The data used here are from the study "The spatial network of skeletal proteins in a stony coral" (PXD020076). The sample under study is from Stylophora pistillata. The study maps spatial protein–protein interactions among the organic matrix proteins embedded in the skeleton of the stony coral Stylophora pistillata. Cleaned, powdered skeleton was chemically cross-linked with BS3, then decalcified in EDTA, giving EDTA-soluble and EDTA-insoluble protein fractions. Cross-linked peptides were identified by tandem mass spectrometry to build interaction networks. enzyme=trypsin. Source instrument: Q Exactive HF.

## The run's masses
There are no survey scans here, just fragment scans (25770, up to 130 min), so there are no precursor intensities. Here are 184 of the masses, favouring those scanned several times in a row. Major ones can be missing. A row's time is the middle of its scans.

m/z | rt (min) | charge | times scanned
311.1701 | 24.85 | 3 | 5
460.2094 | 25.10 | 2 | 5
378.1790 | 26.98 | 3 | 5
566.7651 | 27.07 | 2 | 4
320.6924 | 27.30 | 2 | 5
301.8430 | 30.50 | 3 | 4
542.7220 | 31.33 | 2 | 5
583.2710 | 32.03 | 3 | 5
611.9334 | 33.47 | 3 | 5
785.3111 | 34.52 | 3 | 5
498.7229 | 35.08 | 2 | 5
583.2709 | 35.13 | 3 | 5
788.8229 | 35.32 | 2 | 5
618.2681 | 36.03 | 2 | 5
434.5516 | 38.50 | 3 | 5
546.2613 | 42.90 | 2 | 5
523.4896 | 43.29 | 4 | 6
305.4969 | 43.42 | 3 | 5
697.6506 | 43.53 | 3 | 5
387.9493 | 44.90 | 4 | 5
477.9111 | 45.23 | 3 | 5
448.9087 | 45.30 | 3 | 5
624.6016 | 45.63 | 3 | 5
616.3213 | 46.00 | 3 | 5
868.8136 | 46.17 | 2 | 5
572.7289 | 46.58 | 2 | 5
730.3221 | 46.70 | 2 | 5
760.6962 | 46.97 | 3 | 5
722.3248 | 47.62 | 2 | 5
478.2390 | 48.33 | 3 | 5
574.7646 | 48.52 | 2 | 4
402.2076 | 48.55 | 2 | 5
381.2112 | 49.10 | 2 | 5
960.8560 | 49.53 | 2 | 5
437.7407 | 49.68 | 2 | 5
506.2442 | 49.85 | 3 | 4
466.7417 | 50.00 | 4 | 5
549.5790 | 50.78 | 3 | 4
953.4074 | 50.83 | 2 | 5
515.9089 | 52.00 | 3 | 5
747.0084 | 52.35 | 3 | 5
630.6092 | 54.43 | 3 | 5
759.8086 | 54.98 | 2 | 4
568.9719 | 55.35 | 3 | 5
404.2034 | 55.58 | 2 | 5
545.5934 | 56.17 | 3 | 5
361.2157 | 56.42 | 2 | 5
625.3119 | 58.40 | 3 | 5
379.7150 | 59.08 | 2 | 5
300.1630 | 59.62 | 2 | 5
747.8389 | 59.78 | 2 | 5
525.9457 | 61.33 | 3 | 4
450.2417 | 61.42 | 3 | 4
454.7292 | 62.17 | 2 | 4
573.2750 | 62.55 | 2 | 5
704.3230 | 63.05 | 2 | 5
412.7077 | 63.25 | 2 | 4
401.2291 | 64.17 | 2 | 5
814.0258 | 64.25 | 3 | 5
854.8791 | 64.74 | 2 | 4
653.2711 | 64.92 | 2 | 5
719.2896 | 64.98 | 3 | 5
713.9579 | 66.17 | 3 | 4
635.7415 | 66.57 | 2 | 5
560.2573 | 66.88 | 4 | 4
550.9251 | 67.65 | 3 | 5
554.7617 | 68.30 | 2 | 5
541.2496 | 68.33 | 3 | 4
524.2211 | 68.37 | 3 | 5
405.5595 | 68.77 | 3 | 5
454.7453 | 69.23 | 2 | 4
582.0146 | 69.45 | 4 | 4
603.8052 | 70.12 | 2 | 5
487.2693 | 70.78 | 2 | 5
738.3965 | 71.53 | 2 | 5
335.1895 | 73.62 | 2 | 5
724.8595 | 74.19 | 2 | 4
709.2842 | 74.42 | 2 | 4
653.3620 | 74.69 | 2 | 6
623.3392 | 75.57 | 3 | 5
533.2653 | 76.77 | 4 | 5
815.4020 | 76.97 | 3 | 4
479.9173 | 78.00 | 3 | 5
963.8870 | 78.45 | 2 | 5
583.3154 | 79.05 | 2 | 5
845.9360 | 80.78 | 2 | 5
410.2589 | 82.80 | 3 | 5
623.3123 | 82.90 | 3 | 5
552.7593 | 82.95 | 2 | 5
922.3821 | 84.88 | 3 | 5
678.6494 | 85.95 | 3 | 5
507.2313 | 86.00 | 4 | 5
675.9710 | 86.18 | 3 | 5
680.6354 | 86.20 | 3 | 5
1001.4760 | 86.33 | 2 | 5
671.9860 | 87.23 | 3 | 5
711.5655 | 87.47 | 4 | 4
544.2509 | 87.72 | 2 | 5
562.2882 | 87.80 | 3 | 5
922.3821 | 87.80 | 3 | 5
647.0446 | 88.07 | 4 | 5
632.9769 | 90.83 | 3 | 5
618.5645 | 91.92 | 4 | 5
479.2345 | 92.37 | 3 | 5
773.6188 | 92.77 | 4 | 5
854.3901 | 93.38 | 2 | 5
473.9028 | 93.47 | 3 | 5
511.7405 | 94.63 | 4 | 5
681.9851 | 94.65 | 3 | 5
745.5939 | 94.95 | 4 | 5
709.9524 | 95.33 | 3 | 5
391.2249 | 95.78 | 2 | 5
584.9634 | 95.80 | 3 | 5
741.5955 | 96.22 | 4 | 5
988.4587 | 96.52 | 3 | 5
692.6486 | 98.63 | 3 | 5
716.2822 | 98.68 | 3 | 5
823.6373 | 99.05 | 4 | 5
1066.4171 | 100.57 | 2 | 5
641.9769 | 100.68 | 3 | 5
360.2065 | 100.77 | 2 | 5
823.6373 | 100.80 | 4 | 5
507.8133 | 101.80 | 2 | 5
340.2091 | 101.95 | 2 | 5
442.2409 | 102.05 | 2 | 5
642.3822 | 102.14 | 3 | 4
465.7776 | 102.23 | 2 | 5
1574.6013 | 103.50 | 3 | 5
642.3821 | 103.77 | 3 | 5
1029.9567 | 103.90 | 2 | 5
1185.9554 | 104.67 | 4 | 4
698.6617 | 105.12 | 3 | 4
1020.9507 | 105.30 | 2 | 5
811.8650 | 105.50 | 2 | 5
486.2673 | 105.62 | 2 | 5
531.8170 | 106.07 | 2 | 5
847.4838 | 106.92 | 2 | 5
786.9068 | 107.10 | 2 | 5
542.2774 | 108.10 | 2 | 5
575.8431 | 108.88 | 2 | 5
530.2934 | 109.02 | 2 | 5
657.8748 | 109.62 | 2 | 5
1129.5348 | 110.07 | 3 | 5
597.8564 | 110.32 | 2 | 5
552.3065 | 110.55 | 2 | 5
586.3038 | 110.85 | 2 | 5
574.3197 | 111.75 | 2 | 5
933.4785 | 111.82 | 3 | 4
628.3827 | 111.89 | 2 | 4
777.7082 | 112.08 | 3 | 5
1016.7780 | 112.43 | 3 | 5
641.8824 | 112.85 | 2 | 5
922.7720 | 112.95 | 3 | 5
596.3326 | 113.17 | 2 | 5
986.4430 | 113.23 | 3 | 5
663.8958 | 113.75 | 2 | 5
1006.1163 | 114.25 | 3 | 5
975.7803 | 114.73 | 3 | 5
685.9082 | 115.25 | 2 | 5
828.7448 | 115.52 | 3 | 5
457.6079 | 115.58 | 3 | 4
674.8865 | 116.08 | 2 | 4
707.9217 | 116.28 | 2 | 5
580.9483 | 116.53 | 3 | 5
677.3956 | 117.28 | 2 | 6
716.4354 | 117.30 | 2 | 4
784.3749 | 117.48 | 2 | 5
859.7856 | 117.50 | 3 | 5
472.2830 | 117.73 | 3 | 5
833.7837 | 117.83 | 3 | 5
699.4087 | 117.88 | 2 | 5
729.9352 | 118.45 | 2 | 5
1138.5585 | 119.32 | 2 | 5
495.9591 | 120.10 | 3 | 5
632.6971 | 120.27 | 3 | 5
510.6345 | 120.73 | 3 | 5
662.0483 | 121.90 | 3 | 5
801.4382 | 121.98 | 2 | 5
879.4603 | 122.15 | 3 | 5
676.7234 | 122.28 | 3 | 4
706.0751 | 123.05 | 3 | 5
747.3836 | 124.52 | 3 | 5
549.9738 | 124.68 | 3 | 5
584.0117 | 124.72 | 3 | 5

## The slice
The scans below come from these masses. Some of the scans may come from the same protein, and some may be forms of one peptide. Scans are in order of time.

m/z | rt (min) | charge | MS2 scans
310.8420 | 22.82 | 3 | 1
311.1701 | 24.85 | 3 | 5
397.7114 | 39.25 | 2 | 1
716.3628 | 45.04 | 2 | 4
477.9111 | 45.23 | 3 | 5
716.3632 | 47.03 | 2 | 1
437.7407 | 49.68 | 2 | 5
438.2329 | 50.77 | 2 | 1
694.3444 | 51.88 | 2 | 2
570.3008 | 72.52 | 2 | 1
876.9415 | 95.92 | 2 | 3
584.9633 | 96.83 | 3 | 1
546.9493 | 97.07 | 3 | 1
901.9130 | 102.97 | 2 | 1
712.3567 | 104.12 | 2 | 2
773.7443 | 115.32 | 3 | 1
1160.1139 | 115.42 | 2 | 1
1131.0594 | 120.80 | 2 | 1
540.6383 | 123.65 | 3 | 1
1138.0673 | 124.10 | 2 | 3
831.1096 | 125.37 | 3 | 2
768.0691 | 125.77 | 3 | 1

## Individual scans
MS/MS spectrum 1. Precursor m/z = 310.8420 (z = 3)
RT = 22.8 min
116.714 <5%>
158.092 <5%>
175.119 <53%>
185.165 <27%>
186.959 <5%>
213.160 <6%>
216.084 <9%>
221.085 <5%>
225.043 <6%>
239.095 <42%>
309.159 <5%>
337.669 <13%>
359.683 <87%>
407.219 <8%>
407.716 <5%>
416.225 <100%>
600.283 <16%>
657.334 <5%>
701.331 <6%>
Top candidate: VLTGRNDR (prob. 98%)
Ions assigned:
116.714 <5%> ?
158.092 <5%> y(1)-NH3
175.119 <53%> y(1)
185.165 <27%> a(2)
186.959 <5%> ?
213.160 <6%> b(2)
216.084 <9%> ?
221.085 <5%> ?
225.043 <6%> ?
239.095 <42%> ?
309.159 <5%> y(5)++
337.669 <13%> ?
359.683 <87%> y(6)++
407.219 <8%> y(7)-H2O++
407.716 <5%> y(7)-NH3++
416.225 <100%> y(7)++
600.283 <16%> y(5)-NH3
657.334 <5%> ?
701.331 <6%> y(6)-NH3

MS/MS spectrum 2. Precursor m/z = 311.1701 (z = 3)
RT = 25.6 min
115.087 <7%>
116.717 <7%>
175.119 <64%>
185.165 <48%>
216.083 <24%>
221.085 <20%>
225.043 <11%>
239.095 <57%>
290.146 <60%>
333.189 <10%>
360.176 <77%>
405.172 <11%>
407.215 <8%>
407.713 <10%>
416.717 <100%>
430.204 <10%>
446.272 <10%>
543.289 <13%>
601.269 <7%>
Compared with scan 1, the neutral mass is about 0.98 Da heavier. Shared peaks include scan 1's y(1). Shifted by that mass, divided by the ion's charge: scan 1's y(6)++ to 360.18, y(7)++ to 416.72.
Top candidate: VLTGRN[Deamidated]DR (prob. 99%)
Ions assigned:
115.087 <7%> ?
116.717 <7%> ?
175.119 <64%> y(1)
185.165 <48%> a(2)
216.083 <24%> ?
221.085 <20%> ?
225.043 <11%> ?
239.095 <57%> ?
290.146 <60%> y(2)
333.189 <10%> ?
360.176 <77%> y(6)++
405.172 <11%> y(3)
407.215 <8%> ?
407.713 <10%> y(7)-H2O++
416.717 <100%> y(7)++
430.204 <10%> int(TGRN[Deamidated])
446.272 <10%> ?
543.289 <13%> ?
601.269 <7%> y(5)-NH3

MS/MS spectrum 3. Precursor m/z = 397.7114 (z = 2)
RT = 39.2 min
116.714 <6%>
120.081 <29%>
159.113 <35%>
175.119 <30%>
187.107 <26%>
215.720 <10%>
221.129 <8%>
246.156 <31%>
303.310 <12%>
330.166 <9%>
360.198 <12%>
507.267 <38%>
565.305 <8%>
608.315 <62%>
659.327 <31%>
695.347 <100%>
Top candidate: VSTFNAR (prob. 99%)
Ions assigned:
116.714 <6%> ?
120.081 <29%> F immonium
159.113 <35%> a(2)
175.119 <30%> y(1)
187.107 <26%> b(2)
215.720 <10%> ?
221.129 <8%> ?
246.156 <31%> y(2)
303.310 <12%> ?
330.166 <9%> ?
360.198 <12%> y(3)
507.267 <38%> y(4)
565.305 <8%> ?
608.315 <62%> y(5)
659.327 <31%> ?
695.347 <100%> y(6)

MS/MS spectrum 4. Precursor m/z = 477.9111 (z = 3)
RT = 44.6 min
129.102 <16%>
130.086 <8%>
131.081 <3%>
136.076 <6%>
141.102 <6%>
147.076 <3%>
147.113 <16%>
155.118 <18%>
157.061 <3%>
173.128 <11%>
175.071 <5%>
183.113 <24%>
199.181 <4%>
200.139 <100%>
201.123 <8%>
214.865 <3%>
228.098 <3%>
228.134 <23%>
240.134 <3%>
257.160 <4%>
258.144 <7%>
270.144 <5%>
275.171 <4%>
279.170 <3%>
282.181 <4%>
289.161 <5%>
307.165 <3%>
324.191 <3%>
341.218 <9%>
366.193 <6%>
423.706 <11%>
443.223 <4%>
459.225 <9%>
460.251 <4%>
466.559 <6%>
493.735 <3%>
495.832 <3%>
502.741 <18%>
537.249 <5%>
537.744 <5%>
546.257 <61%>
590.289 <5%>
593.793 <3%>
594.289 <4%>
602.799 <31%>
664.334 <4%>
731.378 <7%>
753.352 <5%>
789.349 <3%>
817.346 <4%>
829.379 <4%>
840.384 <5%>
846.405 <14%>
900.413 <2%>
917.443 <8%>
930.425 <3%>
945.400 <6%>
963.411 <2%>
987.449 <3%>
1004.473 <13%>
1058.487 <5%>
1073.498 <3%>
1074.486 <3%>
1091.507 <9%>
Top candidate: NLLSSAN[Deamidated]RDNAQK (prob. 99%)
Ions assigned:
129.102 <16%> y(1)-H2O
130.086 <8%> y(1)-NH3
131.081 <3%> ?
136.076 <6%> ?
141.102 <6%> ?
147.076 <3%> int(SS-CO)
147.113 <16%> y(1)
155.118 <18%> ?
157.061 <3%> int(SS-H2O)
173.128 <11%> int(LS-CO)
175.071 <5%> int(SS)
183.113 <24%> int(LS-H2O)
199.181 <4%> ?
200.139 <100%> a(2)
201.123 <8%> int(LS)
214.865 <3%> ?
228.098 <3%> ?
228.134 <23%> b(2)
240.134 <3%> ?
257.160 <4%> y(2)-H2O
258.144 <7%> y(2)-NH3
270.144 <5%> ?
275.171 <4%> y(2)
279.170 <3%> ?
282.181 <4%> ?
289.161 <5%> ?
307.165 <3%> ?
324.191 <3%> b(3)-NH3
341.218 <9%> b(3)
366.193 <6%> y(6)++
423.706 <11%> y(7)++
443.223 <4%> y(4)-NH3
459.225 <9%> y(8)++
460.251 <4%> y(4)
466.559 <6%> ?
493.735 <3%> y(9)-H2O++
495.832 <3%> ?
502.741 <18%> y(9)++
537.249 <5%> y(10)-H2O++
537.744 <5%> y(10)-NH3++
546.257 <61%> y(10)++
590.289 <5%> ?
593.793 <3%> y(11)-H2O++
594.289 <4%> y(11)-NH3++
602.799 <31%> y(11)++
664.334 <4%> ?
731.378 <7%> y(6)
753.352 <5%> ?
789.349 <3%> ?
817.346 <4%> ?
829.379 <4%> y(7)-NH3
840.384 <5%> ?
846.405 <14%> y(7)
900.413 <2%> y(8)-NH3
917.443 <8%> y(8)
930.425 <3%> ?
945.400 <6%> ?
963.411 <2%> ?
987.449 <3%> y(9)-NH3
1004.473 <13%> y(9)
1058.487 <5%> ?
1073.498 <3%> y(10)-H2O
1074.486 <3%> y(10)-NH3
1091.507 <9%> y(10)

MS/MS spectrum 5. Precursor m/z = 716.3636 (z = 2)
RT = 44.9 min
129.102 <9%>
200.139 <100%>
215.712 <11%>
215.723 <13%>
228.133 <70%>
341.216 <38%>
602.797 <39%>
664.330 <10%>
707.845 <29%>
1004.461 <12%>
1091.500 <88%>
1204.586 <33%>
Top candidate: NLLSSAN[Deamidated]RDNAQK (prob. 40%); alternatively NLLSSANRDN[Deamidated]AQK (prob. 25%); alternatively NLLSSANRDNAQ[Deamidated]K (prob. 15%)
The site of the modification is ambiguous.
Ions assigned, assuming the first:
129.102 <9%> y(1)-H2O
200.139 <100%> a(2)
215.712 <11%> ?
215.723 <13%> ?
228.133 <70%> b(2)
341.216 <38%> b(3)
602.797 <39%> y(11)++
664.330 <10%> ?
707.845 <29%> precursor-NH3++
1004.461 <12%> y(9)
1091.500 <88%> y(10)
1204.586 <33%> y(11)

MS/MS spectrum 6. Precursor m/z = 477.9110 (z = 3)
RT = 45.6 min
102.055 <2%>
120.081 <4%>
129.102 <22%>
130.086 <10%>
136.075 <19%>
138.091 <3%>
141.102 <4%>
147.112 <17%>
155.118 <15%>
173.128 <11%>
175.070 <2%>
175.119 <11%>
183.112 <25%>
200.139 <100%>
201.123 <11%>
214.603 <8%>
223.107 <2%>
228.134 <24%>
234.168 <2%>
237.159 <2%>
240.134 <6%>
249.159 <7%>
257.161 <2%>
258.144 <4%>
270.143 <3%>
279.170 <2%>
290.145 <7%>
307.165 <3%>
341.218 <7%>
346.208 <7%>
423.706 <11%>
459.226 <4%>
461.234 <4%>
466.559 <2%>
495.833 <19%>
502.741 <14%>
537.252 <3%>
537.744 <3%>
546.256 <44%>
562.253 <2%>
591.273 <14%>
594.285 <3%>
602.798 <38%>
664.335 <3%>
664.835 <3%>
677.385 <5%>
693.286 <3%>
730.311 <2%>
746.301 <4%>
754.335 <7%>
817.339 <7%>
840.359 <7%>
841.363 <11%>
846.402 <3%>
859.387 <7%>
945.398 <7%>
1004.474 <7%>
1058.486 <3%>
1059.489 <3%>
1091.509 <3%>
The same precursor as scan 4. A modification may sit on another residue here, which would move the fragments between the two sites. The peaks in common include that scan's y(7), y(7)++, y(8)++, y(9), y(9)++, y(10), y(10)++ and y(11)++.
Top candidate: NLLSSANRDN[Deamidated]AQK (prob. 90%); alternatively NLLSSAN[Deamidated]RDNAQK (prob. 5%)
The site of the modification is ambiguous.
Ions assigned, assuming the first:
102.055 <2%> ?
120.081 <4%> ?
129.102 <22%> y(1)-H2O
130.086 <10%> y(1)-NH3
136.075 <19%> ?
138.091 <3%> y(2)++
141.102 <4%> ?
147.112 <17%> y(1)
155.118 <15%> ?
173.128 <11%> int(LS-CO)
175.070 <2%> int(SS)
175.119 <11%> ?
183.112 <25%> int(LS-H2O)
200.139 <100%> a(2)
201.123 <11%> int(LS)
214.603 <8%> ?
223.107 <2%> ?
228.134 <24%> b(2)
234.168 <2%> ?
237.159 <2%> ?
240.134 <6%> ?
249.159 <7%> ?
257.161 <2%> y(2)-H2O
258.144 <4%> y(2)-NH3
270.143 <3%> ?
279.170 <2%> ?
290.145 <7%> ?
307.165 <3%> ?
341.218 <7%> b(3)
346.208 <7%> y(3)
423.706 <11%> y(7)++
459.226 <4%> y(8)++
461.234 <4%> y(4)
466.559 <2%> ?
495.833 <19%> ?
502.741 <14%> y(9)++
537.252 <3%> y(10)-H2O++
537.744 <3%> y(10)-NH3++
546.256 <44%> y(10)++
562.253 <2%> ?
591.273 <14%> ?
594.285 <3%> y(11)-NH3++
602.798 <38%> y(11)++
664.335 <3%> ?
664.835 <3%> ?
677.385 <5%> ?
693.286 <3%> ?
730.311 <2%> ?
746.301 <4%> ?
754.335 <7%> ?
817.339 <7%> ?
840.359 <7%> ?
841.363 <11%> ?
846.402 <3%> y(7)
859.387 <7%> ?
945.398 <7%> ?
1004.474 <7%> y(9)
1058.486 <3%> ?
1059.489 <3%> ?
1091.509 <3%> y(10)

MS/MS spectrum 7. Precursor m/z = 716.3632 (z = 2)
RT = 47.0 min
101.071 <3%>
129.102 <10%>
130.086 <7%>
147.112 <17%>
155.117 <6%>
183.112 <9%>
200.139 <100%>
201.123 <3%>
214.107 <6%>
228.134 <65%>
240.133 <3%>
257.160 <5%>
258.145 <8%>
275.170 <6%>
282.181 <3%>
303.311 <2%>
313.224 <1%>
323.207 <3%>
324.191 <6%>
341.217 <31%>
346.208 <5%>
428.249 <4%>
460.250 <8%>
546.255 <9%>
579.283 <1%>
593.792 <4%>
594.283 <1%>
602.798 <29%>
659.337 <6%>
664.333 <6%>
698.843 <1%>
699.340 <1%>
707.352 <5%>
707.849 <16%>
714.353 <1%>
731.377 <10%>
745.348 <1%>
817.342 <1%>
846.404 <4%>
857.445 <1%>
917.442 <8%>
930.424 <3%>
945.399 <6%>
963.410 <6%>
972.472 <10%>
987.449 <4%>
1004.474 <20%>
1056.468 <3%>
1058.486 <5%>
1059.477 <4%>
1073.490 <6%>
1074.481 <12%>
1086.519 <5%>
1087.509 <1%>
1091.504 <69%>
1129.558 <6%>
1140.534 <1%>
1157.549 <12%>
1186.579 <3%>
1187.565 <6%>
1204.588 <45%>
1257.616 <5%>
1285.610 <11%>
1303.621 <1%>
Same neutral mass as scan 4, in a different charge state, but 2 min later. Shared peaks include scan 4's y(4), y(6), y(7), y(8), y(9), y(10), y(10)++ and y(11)++.
Top candidate: NLLSSAN[Deamidated]RDNAQK (prob. 99%)
Ions assigned:
101.071 <3%> Q immonium
129.102 <10%> y(1)-H2O
130.086 <7%> y(1)-NH3
147.112 <17%> y(1)
155.117 <6%> ?
183.112 <9%> int(LS-H2O)
200.139 <100%> a(2)
201.123 <3%> int(LS)
214.107 <6%> ?
228.134 <65%> b(2)
240.133 <3%> ?
257.160 <5%> y(2)-H2O
258.145 <8%> y(2)-NH3
275.170 <6%> y(2)
282.181 <3%> ?
303.311 <2%> ?
313.224 <1%> a(3)
323.207 <3%> b(3)-H2O
324.191 <6%> b(3)-NH3
341.217 <31%> b(3)
346.208 <5%> y(3)
428.249 <4%> b(4)
460.250 <8%> y(4)
546.255 <9%> y(10)++
579.283 <1%> b(11)++
593.792 <4%> y(11)-H2O++
594.283 <1%> y(11)-NH3++
602.798 <29%> y(11)++
659.337 <6%> y(12)++
664.333 <6%> ?
698.843 <1%> ?
699.340 <1%> ?
707.352 <5%> precursor-H2O++
707.849 <16%> precursor-NH3++
714.353 <1%> y(6)-NH3
731.377 <10%> y(6)
745.348 <1%> ?
817.342 <1%> ?
846.404 <4%> y(7)
857.445 <1%> b(8)
917.442 <8%> y(8)
930.424 <3%> ?
945.399 <6%> ?
963.410 <6%> ?
972.472 <10%> b(9)
987.449 <4%> y(9)-NH3
1004.474 <20%> y(9)
1056.468 <3%> ?
1058.486 <5%> ?
1059.477 <4%> ?
1073.490 <6%> y(10)-H2O
1074.481 <12%> y(10)-NH3
1086.519 <5%> b(10)
1087.509 <1%> ?
1091.504 <69%> y(10)
1129.558 <6%> a(11)
1140.534 <1%> b(11)-NH3
1157.549 <12%> b(11)
1186.579 <3%> y(11)-H2O
1187.565 <6%> y(11)-NH3
1204.588 <45%> y(11)
1257.616 <5%> a(12)
1285.610 <11%> b(12)
1303.621 <1%> ?

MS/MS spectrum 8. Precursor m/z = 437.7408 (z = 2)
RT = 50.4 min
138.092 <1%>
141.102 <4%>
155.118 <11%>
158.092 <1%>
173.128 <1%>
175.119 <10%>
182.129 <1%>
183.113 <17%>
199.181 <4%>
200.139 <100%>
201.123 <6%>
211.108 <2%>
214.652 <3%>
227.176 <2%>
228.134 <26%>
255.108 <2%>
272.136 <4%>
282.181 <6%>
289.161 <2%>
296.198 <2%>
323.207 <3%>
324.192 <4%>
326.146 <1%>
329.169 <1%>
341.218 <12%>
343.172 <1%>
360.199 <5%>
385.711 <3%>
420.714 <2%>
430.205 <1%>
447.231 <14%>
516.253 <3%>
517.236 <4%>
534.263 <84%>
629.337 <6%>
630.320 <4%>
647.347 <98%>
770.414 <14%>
Compared with scan 6, this peptide measures about 557.24 Da lighter. Shared peaks include that scan's b(2) and b(3). Moved by the same mass: scan 6's y(7) to 289.16 (y(2) here), y(9) to 447.23 (y(4) here), y(10) to 534.26 (y(5) here).
Top candidate: NLLSSANR (prob. 99%)
Ions assigned:
138.092 <1%> ?
141.102 <4%> ?
155.118 <11%> ?
158.092 <1%> y(1)-NH3
173.128 <1%> int(LS-CO)
175.119 <10%> y(1)
182.129 <1%> ?
183.113 <17%> int(LS-H2O)
199.181 <4%> int(LL-CO)
200.139 <100%> a(2)
201.123 <6%> int(LS)
211.108 <2%> b(2)-NH3
214.652 <3%> ?
227.176 <2%> int(LL)
228.134 <26%> b(2)
255.108 <2%> ?
272.136 <4%> y(2)-NH3
282.181 <6%> ?
289.161 <2%> y(2)
296.198 <2%> ?
323.207 <3%> b(3)-H2O
324.192 <4%> b(3)-NH3
326.146 <1%> ?
329.169 <1%> ?
341.218 <12%> b(3)
343.172 <1%> y(3)-NH3
360.199 <5%> y(3)
385.711 <3%> ?
420.714 <2%> ?
430.205 <1%> y(4)-NH3
447.231 <14%> y(4)
516.253 <3%> y(5)-H2O
517.236 <4%> y(5)-NH3
534.263 <84%> y(5)
629.337 <6%> y(6)-H2O
630.320 <4%> y(6)-NH3
647.347 <98%> y(6)
770.414 <14%> ?

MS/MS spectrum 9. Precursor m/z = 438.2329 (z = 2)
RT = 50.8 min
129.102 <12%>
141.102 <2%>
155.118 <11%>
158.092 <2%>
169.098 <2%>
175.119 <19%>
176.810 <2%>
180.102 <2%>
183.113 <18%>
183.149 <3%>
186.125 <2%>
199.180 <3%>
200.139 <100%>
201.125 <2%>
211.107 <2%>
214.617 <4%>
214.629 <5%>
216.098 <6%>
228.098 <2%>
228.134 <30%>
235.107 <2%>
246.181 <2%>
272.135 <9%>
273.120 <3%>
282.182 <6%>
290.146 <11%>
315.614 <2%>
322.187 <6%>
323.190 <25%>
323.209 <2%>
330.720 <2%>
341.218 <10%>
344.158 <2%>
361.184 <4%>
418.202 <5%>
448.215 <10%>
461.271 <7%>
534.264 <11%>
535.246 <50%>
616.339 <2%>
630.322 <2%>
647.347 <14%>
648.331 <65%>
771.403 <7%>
Relative to scan 8, the neutral mass is about 0.98 Da heavier. Shared peaks include scan 8's b(2), b(3) and y(1). Moved by the same mass: that scan's y(2) to 290.15, y(3) to 361.18, y(4) to 448.22, y(5) to 535.25, y(6) to 648.33.
Top candidate: NLLSSAN[Deamidated]R (prob. 99%)
Ions assigned:
129.102 <12%> ?
141.102 <2%> ?
155.118 <11%> ?
158.092 <2%> y(1)-NH3
169.098 <2%> ?
175.119 <19%> y(1)
176.810 <2%> ?
180.102 <2%> ?
183.113 <18%> int(LS-H2O)
183.149 <3%> ?
186.125 <2%> ?
199.180 <3%> ?
200.139 <100%> a(2)
201.125 <2%> int(LS)
211.107 <2%> b(2)-NH3
214.617 <4%> ?
214.629 <5%> ?
216.098 <6%> y(4)-NH3++
228.098 <2%> ?
228.134 <30%> b(2)
235.107 <2%> ?
246.181 <2%> ?
272.135 <9%> y(2)-H2O
273.120 <3%> y(2)-NH3
282.182 <6%> ?
290.146 <11%> y(2)
315.614 <2%> ?
322.187 <6%> ?
323.190 <25%> ?
323.209 <2%> b(3)-H2O
330.720 <2%> ?
341.218 <10%> b(3)
344.158 <2%> y(3)-NH3
361.184 <4%> y(3)
418.202 <5%> ?
448.215 <10%> y(4)
461.271 <7%> ?
534.264 <11%> ?
535.246 <50%> y(5)
616.339 <2%> ?
630.322 <2%> y(6)-H2O
647.347 <14%> ?
648.331 <65%> y(6)
771.403 <7%> ?

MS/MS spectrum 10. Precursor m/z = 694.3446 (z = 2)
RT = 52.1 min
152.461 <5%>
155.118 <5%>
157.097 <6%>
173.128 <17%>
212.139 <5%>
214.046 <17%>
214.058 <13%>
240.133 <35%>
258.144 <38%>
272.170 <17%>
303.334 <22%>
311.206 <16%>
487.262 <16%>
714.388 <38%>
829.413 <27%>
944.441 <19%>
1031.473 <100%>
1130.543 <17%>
Top candidate: VGTVSDN[Deamidated]GGITNPR (prob. 99%)
Ions assigned:
152.461 <5%> ?
155.118 <5%> ?
157.097 <6%> b(2)
173.128 <17%> ?
212.139 <5%> ?
214.046 <17%> ?
214.058 <13%> ?
240.133 <35%> b(3)-H2O
258.144 <38%> b(3)
272.170 <17%> y(2)
303.334 <22%> ?
311.206 <16%> ?
487.262 <16%> y(4)
714.388 <38%> y(7)
829.413 <27%> y(8)
944.441 <19%> y(9)
1031.473 <100%> y(10)
1130.543 <17%> y(11)

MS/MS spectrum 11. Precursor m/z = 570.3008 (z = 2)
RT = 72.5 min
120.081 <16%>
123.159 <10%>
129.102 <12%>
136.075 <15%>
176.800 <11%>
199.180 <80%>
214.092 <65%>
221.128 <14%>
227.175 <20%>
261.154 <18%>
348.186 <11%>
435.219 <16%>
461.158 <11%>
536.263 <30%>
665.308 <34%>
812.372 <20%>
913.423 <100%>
Top candidate: ILTFETSSGGK (prob. 99%)
Ions assigned:
120.081 <16%> F immonium
123.159 <10%> ?
129.102 <12%> y(1)-H2O
136.075 <15%> ?
176.800 <11%> ?
199.180 <80%> a(2)
214.092 <65%> ?
221.128 <14%> ?
227.175 <20%> b(2)
261.154 <18%> y(3)
348.186 <11%> y(4)
435.219 <16%> y(5)
461.158 <11%> ?
536.263 <30%> y(6)
665.308 <34%> y(7)
812.372 <20%> y(8)
913.423 <100%> y(9)

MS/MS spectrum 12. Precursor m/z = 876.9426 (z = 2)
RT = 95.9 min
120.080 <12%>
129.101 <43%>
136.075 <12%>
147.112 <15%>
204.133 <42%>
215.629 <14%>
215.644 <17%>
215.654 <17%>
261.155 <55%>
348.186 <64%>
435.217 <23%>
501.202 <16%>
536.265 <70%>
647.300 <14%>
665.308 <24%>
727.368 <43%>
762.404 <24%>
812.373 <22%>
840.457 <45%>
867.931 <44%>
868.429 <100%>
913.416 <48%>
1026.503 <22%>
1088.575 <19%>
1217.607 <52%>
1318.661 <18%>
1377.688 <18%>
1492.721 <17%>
Compared with scan 11, the neutral mass is about 613.28 Da heavier. Shared peaks include scan 11's y(3), y(4), y(5), y(6), y(7), y(8) and y(9). Shifted by that mass: that scan's b(2) to 840.46 (b(7) here).
Top candidate: NDRDLILTFETSSGGK (prob. 99%)
Ions assigned:
120.080 <12%> F immonium
129.101 <43%> y(1)-H2O
136.075 <12%> ?
147.112 <15%> y(1)
204.133 <42%> y(2)
215.629 <14%> ?
215.644 <17%> ?
215.654 <17%> ?
261.155 <55%> y(3)
348.186 <64%> y(4)
435.217 <23%> y(5)
501.202 <16%> b(4)
536.265 <70%> y(6)
647.300 <14%> y(7)-H2O
665.308 <24%> y(7)
727.368 <43%> b(6)
762.404 <24%> y(14)++
812.373 <22%> y(8)
840.457 <45%> b(7)
867.931 <44%> precursor-H2O++
868.429 <100%> precursor-NH3++
913.416 <48%> y(9)
1026.503 <22%> y(10)
1088.575 <19%> b(9)
1217.607 <52%> b(10)
1318.661 <18%> b(11)
1377.688 <18%> ?
1492.721 <17%> b(13)

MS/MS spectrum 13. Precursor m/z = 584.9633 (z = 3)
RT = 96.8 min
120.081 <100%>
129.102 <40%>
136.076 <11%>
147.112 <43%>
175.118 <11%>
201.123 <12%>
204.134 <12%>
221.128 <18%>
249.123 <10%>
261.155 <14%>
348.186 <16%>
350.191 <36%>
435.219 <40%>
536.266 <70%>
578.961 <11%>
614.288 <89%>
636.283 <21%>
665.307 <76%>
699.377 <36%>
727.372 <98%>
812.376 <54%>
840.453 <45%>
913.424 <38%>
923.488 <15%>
The same neutral mass as scan 12, at another charge. The peaks in common include scan 12's y(2), y(3), y(4), y(5), y(6), y(7), y(8) and y(9).
Top candidate: NDRDLILTFETSSGGK (prob. 99%)
Ions assigned:
120.081 <100%> F immonium
129.102 <40%> y(1)-H2O
136.076 <11%> ?
147.112 <43%> y(1)
175.118 <11%> ?
201.123 <12%> ?
204.134 <12%> y(2)
221.128 <18%> int(TF-CO)
249.123 <10%> int(TF)
261.155 <14%> y(3)
348.186 <16%> y(4)
350.191 <36%> ?
435.219 <40%> y(5)
536.266 <70%> y(6)
578.961 <11%> precursor-H2O+++
614.288 <89%> b(5)
636.283 <21%> ?
665.307 <76%> y(7)
699.377 <36%> a(6)
727.372 <98%> b(6)
812.376 <54%> y(8)
840.453 <45%> b(7)
913.424 <38%> y(9)
923.488 <15%> b(8)-H2O

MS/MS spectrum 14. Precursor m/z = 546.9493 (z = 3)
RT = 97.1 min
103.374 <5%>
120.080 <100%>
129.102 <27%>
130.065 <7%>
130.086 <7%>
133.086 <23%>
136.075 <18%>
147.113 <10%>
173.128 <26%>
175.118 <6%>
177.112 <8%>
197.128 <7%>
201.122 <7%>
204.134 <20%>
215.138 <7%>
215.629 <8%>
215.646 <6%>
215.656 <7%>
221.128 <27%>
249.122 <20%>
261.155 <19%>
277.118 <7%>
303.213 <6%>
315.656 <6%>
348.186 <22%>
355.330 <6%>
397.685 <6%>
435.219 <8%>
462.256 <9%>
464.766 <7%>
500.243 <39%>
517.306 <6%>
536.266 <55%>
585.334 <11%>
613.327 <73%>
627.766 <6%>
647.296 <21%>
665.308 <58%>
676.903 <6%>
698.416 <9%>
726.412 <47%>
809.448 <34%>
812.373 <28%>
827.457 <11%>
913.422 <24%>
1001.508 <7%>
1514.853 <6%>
Against scan 13, this peptide measures about 114.04 Da lighter. The peaks in common include that scan's y(2), y(3), y(4), y(5), y(6), y(7), y(8) and y(9). Shifted by that mass: scan 13's b(5) to 500.24 (b(4) here), b(6) to 613.33 (b(5) here), b(7) to 726.41 (b(6) here).
Top candidate: DRDLILTFETSSGGK (prob. 99%)
Ions assigned:
103.374 <5%> ?
120.080 <100%> F immonium
129.102 <27%> y(1)-H2O
130.065 <7%> ?
130.086 <7%> y(1)-NH3
133.086 <23%> ?
136.075 <18%> ?
147.113 <10%> y(1)
173.128 <26%> ?
175.118 <6%> ?
177.112 <8%> ?
197.128 <7%> int(LT-H2O)
201.122 <7%> ?
204.134 <20%> y(2)
215.138 <7%> int(LT)
215.629 <8%> ?
215.646 <6%> ?
215.656 <7%> ?
221.128 <27%> int(TF-CO)
249.122 <20%> int(TF)
261.155 <19%> y(3)
277.118 <7%> int(FE)
303.213 <6%> ?
315.656 <6%> ?
348.186 <22%> y(4)
355.330 <6%> ?
397.685 <6%> y(8)-H2O++
435.219 <8%> y(5)
462.256 <9%> ?
464.766 <7%> ?
500.243 <39%> b(4)
517.306 <6%> ?
536.266 <55%> y(6)
585.334 <11%> a(5)
613.327 <73%> b(5)
627.766 <6%> ?
647.296 <21%> y(7)-H2O
665.308 <58%> y(7)
676.903 <6%> ?
698.416 <9%> a(6)
726.412 <47%> b(6)
809.448 <34%> b(7)-H2O
812.373 <28%> y(8)
827.457 <11%> b(7)
913.422 <24%> y(9)
1001.508 <7%> ?
1514.853 <6%> ?

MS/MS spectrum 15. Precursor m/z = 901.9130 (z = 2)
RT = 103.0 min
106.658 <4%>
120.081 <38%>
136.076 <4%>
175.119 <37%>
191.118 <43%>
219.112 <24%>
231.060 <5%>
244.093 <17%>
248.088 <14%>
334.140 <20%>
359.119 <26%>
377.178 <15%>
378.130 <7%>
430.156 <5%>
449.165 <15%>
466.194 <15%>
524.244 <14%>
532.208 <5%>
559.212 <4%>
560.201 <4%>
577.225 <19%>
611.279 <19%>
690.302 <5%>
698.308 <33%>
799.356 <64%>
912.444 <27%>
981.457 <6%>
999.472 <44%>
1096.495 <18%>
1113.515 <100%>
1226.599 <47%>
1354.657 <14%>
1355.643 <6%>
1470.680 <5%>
Top candidate: AFDDQINSLTSSFSDR (prob. 99%)
Ions assigned:
106.658 <4%> ?
120.081 <38%> F immonium
136.076 <4%> ?
175.119 <37%> y(1)
191.118 <43%> a(2)
219.112 <24%> b(2)
231.060 <5%> int(DD)
244.093 <17%> int(DQ)
248.088 <14%> ?
334.140 <20%> b(3)
359.119 <26%> int(DDQ)
377.178 <15%> y(3)
378.130 <7%> int(FDD)
430.156 <5%> ?
449.165 <15%> b(4)
466.194 <15%> ?
524.244 <14%> y(4)
532.208 <5%> ?
559.212 <4%> b(5)-H2O
560.201 <4%> b(5)-NH3
577.225 <19%> b(5)
611.279 <19%> y(5)
690.302 <5%> b(6)
698.308 <33%> y(6)
799.356 <64%> y(7)
912.444 <27%> y(8)
981.457 <6%> y(9)-H2O
999.472 <44%> y(9)
1096.495 <18%> y(10)-NH3
1113.515 <100%> y(10)
1226.599 <47%> y(11)
1354.657 <14%> y(12)
1355.643 <6%> ?
1470.680 <5%> ?

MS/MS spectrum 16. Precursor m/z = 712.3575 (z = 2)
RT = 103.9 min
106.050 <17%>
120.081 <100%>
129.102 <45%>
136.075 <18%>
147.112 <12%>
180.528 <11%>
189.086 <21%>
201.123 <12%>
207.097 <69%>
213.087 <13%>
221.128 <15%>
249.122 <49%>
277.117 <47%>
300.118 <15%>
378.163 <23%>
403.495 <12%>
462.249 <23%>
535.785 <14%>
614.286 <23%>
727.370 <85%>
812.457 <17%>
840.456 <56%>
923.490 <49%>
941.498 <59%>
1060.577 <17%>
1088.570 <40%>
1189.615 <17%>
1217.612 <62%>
Relative to scan 13, this peptide measures about 329.17 Da lighter. The peaks in common include scan 13's b(5), b(6) and b(7). Shifted by that mass: scan 13's y(5) to 106.05 (y(1) here), y(6) to 207.10 (y(2) here).
Top candidate: NDRDLILTFETS (prob. 99%)
Ions assigned:
106.050 <17%> y(1)
120.081 <100%> F immonium
129.102 <45%> ?
136.075 <18%> ?
147.112 <12%> ?
180.528 <11%> ?
189.086 <21%> y(2)-H2O
201.123 <12%> ?
207.097 <69%> y(2)
213.087 <13%> ?
221.128 <15%> int(TF-CO)
249.122 <49%> int(TF)
277.117 <47%> int(FE)
300.118 <15%> ?
378.163 <23%> int(TFE)
403.495 <12%> ?
462.249 <23%> b(8)-H2O++
535.785 <14%> b(9)-H2O++
614.286 <23%> b(5)
727.370 <85%> b(6)
812.457 <17%> a(7)
840.456 <56%> b(7)
923.490 <49%> ?
941.498 <59%> b(8)
1060.577 <17%> a(9)
1088.570 <40%> b(9)
1189.615 <17%> a(10)
1217.612 <62%> b(10)

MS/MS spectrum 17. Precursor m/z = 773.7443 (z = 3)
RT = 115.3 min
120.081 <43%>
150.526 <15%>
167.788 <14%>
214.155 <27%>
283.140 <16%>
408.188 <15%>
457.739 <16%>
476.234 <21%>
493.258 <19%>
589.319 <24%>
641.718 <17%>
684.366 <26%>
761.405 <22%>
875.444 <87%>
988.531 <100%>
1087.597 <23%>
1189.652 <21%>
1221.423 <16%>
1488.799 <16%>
Top candidate: QINSLQFTAGATVINTAIEEAK (prob. 90%)
Ions assigned:
120.081 <43%> F immonium
150.526 <15%> ?
167.788 <14%> ?
214.155 <27%> a(2)
283.140 <16%> ?
408.188 <15%> ?
457.739 <16%> ?
476.234 <21%> y(4)
493.258 <19%> ?
589.319 <24%> y(5)
641.718 <17%> ?
684.366 <26%> b(6)
761.405 <22%> y(7)
875.444 <87%> y(8)
988.531 <100%> y(9)
1087.597 <23%> y(10)
1189.652 <21%> ?
1221.423 <16%> ?
1488.799 <16%> y(15)

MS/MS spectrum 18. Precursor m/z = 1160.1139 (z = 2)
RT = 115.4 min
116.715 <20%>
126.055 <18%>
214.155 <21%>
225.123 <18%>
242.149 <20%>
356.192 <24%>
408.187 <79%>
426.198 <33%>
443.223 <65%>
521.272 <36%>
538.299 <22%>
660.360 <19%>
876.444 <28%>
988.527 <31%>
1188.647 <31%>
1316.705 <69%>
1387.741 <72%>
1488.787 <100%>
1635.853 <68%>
Top candidate: QINSLQFTAGATVINTAIEEAK (prob. 90%)
Ions assigned:
116.715 <20%> ?
126.055 <18%> ?
214.155 <21%> a(2)
225.123 <18%> b(2)-NH3
242.149 <20%> b(2)
356.192 <24%> b(3)
408.187 <79%> ?
426.198 <33%> b(4)-NH3
443.223 <65%> b(4)
521.272 <36%> ?
538.299 <22%> b(5)-H2O
660.360 <19%> y(6)
876.444 <28%> ?
988.527 <31%> y(9)
1188.647 <31%> y(11)
1316.705 <69%> y(13)
1387.741 <72%> y(14)
1488.787 <100%> y(15)
1635.853 <68%> y(16)

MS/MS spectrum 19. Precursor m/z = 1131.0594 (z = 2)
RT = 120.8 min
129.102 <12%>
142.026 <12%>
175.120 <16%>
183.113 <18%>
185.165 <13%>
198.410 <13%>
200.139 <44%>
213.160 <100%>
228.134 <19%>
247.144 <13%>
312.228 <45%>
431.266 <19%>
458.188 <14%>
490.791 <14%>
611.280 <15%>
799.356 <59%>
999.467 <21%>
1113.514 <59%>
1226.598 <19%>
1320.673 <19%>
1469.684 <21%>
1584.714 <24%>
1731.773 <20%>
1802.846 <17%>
Against scan 15, this peptide measures about 458.29 Da heavier. Recurring here: scan 15's y(1), y(5), y(7), y(9), y(10) and y(11).
Top candidate: VIVFAFDDQINSLTSSFSDR (prob. 99%)
Ions assigned:
129.102 <12%> ?
142.026 <12%> ?
175.120 <16%> y(1)
183.113 <18%> ?
185.165 <13%> a(2)
198.410 <13%> ?
200.139 <44%> int(IN-CO)
213.160 <100%> b(2)
228.134 <19%> int(IN)
247.144 <13%> int(VF)
312.228 <45%> b(3)
431.266 <19%> int(IVFA)
458.188 <14%> ?
490.791 <14%> ?
611.280 <15%> y(5)
799.356 <59%> y(7)
999.467 <21%> y(9)
1113.514 <59%> y(10)
1226.598 <19%> y(11)
1320.673 <19%> ?
1469.684 <21%> y(13)
1584.714 <24%> y(14)
1731.773 <20%> y(15)
1802.846 <17%> ?

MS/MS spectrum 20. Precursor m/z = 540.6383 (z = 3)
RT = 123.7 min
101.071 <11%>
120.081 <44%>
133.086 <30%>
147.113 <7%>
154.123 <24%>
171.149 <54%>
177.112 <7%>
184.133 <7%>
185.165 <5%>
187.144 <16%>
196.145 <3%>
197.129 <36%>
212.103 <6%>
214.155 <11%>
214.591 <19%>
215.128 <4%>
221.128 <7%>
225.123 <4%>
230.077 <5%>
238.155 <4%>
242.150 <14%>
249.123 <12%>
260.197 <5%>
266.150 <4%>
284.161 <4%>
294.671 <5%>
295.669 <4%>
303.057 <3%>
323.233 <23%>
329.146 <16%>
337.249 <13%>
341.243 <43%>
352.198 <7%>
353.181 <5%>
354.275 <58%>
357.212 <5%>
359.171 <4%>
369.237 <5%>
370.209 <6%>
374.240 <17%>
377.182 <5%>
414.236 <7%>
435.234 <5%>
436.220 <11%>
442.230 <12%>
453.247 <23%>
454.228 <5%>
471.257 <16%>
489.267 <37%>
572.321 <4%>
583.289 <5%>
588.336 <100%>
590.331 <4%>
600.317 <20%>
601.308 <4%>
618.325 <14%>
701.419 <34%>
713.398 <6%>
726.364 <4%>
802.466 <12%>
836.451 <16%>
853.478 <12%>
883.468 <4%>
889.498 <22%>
Top candidate: QLQTFLSTLVDNIK (prob. 99%)
Ions assigned:
101.071 <11%> a(1)
120.081 <44%> F immonium
133.086 <30%> ?
147.113 <7%> y(1)
154.123 <24%> ?
171.149 <54%> ?
177.112 <7%> ?
184.133 <7%> ?
185.165 <5%> ?
187.144 <16%> ?
196.145 <3%> ?
197.129 <36%> ?
212.103 <6%> ?
214.155 <11%> a(2)
214.591 <19%> ?
215.128 <4%> ?
221.128 <7%> int(TF-CO)
225.123 <4%> b(2)-NH3
230.077 <5%> int(DN)
238.155 <4%> ?
242.150 <14%> b(2)
249.123 <12%> int(TF)
260.197 <5%> y(2)
266.150 <4%> ?
284.161 <4%> ?
294.671 <5%> y(5)++
295.669 <4%> ?
303.057 <3%> ?
323.233 <23%> ?
329.146 <16%> int(VDN)
337.249 <13%> ?
341.243 <43%> ?
352.198 <7%> b(3)-H2O
353.181 <5%> b(3)-NH3
354.275 <58%> ?
357.212 <5%> y(3)-NH3
359.171 <4%> int(QTF-H2O)
369.237 <5%> ?
370.209 <6%> b(3)
374.240 <17%> y(3)
377.182 <5%> int(QTF)
414.236 <7%> ?
435.234 <5%> ?
436.220 <11%> ?
442.230 <12%> int(LVDN)
453.247 <23%> b(4)-H2O
454.228 <5%> b(4)-NH3
471.257 <16%> b(4)
489.267 <37%> y(4)
572.321 <4%> ?
583.289 <5%> ?
588.336 <100%> y(5)
590.331 <4%> a(5)
600.317 <20%> b(5)-H2O
601.308 <4%> ?
618.325 <14%> b(5)
701.419 <34%> y(6)
713.398 <6%> b(6)-H2O
726.364 <4%> ?
802.466 <12%> y(7)
836.451 <16%> ?
853.478 <12%> ?
883.468 <4%> ?
889.498 <22%> y(8)

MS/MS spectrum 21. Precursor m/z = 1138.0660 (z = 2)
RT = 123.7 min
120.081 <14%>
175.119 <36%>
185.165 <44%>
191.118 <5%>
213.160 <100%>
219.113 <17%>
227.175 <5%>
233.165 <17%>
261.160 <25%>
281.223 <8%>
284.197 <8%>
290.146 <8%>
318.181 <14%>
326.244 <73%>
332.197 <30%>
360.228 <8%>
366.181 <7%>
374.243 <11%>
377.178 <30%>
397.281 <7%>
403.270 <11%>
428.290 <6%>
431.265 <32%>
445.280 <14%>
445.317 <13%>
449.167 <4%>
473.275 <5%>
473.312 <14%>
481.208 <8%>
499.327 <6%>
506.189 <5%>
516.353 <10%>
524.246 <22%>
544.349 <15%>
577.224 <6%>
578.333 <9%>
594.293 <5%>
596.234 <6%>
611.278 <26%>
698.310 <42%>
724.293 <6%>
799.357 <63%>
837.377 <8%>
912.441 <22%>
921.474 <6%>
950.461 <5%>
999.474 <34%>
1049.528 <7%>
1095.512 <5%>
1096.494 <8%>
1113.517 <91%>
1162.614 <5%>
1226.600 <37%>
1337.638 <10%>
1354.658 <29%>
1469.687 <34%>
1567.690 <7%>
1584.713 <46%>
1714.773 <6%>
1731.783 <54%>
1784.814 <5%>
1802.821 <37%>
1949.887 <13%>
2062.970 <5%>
Top candidate: unknown

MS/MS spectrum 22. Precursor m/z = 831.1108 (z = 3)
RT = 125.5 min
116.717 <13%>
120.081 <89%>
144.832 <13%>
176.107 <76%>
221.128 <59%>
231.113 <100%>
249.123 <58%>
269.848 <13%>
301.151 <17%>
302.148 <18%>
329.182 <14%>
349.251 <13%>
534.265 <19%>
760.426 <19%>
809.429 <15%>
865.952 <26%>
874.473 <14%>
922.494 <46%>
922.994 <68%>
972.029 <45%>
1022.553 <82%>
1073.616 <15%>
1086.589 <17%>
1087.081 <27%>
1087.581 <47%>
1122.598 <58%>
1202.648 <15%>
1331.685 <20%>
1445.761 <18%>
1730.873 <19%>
Top candidate: FTAGATVINTAIEEAKNLLSSANR (prob. 99%)
Ions assigned:
116.717 <13%> ?
120.081 <89%> F immonium
144.832 <13%> ?
176.107 <76%> ?
221.128 <59%> a(2)
231.113 <100%> b(2)-H2O
249.123 <58%> b(2)
269.848 <13%> ?
301.151 <17%> int(TAGA)
302.148 <18%> b(3)-H2O
329.182 <14%> int(INT)
349.251 <13%> ?
534.265 <19%> y(5)
760.426 <19%> y(7)
809.429 <15%> b(16)++
865.952 <26%> y(16)++
874.473 <14%> y(8)
922.494 <46%> y(17)++
922.994 <68%> b(18)++
972.029 <45%> y(18)++
1022.553 <82%> y(19)++
1073.616 <15%> y(10)
1086.589 <17%> y(21)++
1087.081 <27%> ?
1087.581 <47%> ?
1122.598 <58%> ?
1202.648 <15%> y(11)
1331.685 <20%> y(12)
1445.761 <18%> ?
1730.873 <19%> y(16)

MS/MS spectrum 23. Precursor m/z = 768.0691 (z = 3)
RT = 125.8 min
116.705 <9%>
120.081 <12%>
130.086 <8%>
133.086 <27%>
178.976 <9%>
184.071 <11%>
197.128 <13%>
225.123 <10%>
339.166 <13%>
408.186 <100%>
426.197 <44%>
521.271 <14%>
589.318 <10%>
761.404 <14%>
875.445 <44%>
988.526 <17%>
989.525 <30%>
Against scan 17, the neutral mass is about 17.03 Da lighter. Recurring here: scan 17's y(5), y(7), y(8) and y(9).
Top candidate: [Gln->pyro-Glu]-QINSLQFTAGATVINTAIEEAK (prob. 90%)
Ions assigned:
116.705 <9%> ?
120.081 <12%> F immonium
130.086 <8%> y(1)-NH3
133.086 <27%> ?
178.976 <9%> ?
184.071 <11%> ?
197.128 <13%> a(2)
225.123 <10%> b(2)
339.166 <13%> b(3)
408.186 <100%> b(4)-H2O
426.197 <44%> b(4)
521.271 <14%> b(5)-H2O
589.318 <10%> y(5)
761.404 <14%> y(7)
875.445 <44%> y(8)
988.526 <17%> y(9)
989.525 <30%> ?

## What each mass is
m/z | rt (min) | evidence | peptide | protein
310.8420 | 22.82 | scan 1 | VLTGRNDR | MATN3
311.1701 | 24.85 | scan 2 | VLTGRN[Deamidated]DR | MATN3
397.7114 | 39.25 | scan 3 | VSTFNAR | MATN3
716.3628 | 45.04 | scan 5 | NLLSSAN[Deamidated]RDNAQK (only a guess) | MATN3, if the peptide is right
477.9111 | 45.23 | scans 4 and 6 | NLLSSAN[Deamidated]RDNAQK | MATN3
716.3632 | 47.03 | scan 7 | NLLSSAN[Deamidated]RDNAQK | MATN3
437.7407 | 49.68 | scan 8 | NLLSSANR | MATN3
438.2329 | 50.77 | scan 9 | NLLSSAN[Deamidated]R | MATN3
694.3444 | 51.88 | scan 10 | VGTVSDN[Deamidated]GGITNPR | ptprf
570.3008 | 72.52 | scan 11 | ILTFETSSGGK | MATN3
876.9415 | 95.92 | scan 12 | NDRDLILTFETSSGGK | MATN3
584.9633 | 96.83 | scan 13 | NDRDLILTFETSSGGK | MATN3
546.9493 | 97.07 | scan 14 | DRDLILTFETSSGGK | MATN3
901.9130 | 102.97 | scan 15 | AFDDQINSLTSSFSDR | MATN3
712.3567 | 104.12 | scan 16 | NDRDLILTFETS | MATN3
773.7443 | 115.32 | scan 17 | QINSLQFTAGATVINTAIEEAK | MATN3
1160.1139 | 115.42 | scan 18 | QINSLQFTAGATVINTAIEEAK | MATN3
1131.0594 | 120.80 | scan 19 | VIVFAFDDQINSLTSSFSDR | MATN3
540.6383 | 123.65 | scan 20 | QLQTFLSTLVDNIK | MATN3
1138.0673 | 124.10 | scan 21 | unlabelled | -
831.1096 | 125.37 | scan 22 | FTAGATVINTAIEEAKNLLSSANR | MATN3
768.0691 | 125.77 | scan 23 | [Gln->pyro-Glu]-QINSLQFTAGATVINTAIEEAK | MATN3

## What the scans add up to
- Scans 1, 2, 3, 4, 6, 7, 8, 9, 11, 12, 13, 14, 15, 16, 17, 18, 19, 20, 22 and 23: 13 peptides of Matrilin-3 (MATN3, A0A2B4SV97). These scans cover residues 49-62, 71-90, 101-135, 162-168 and 187-207 of its 273 residues. Scan 5 may belong here too.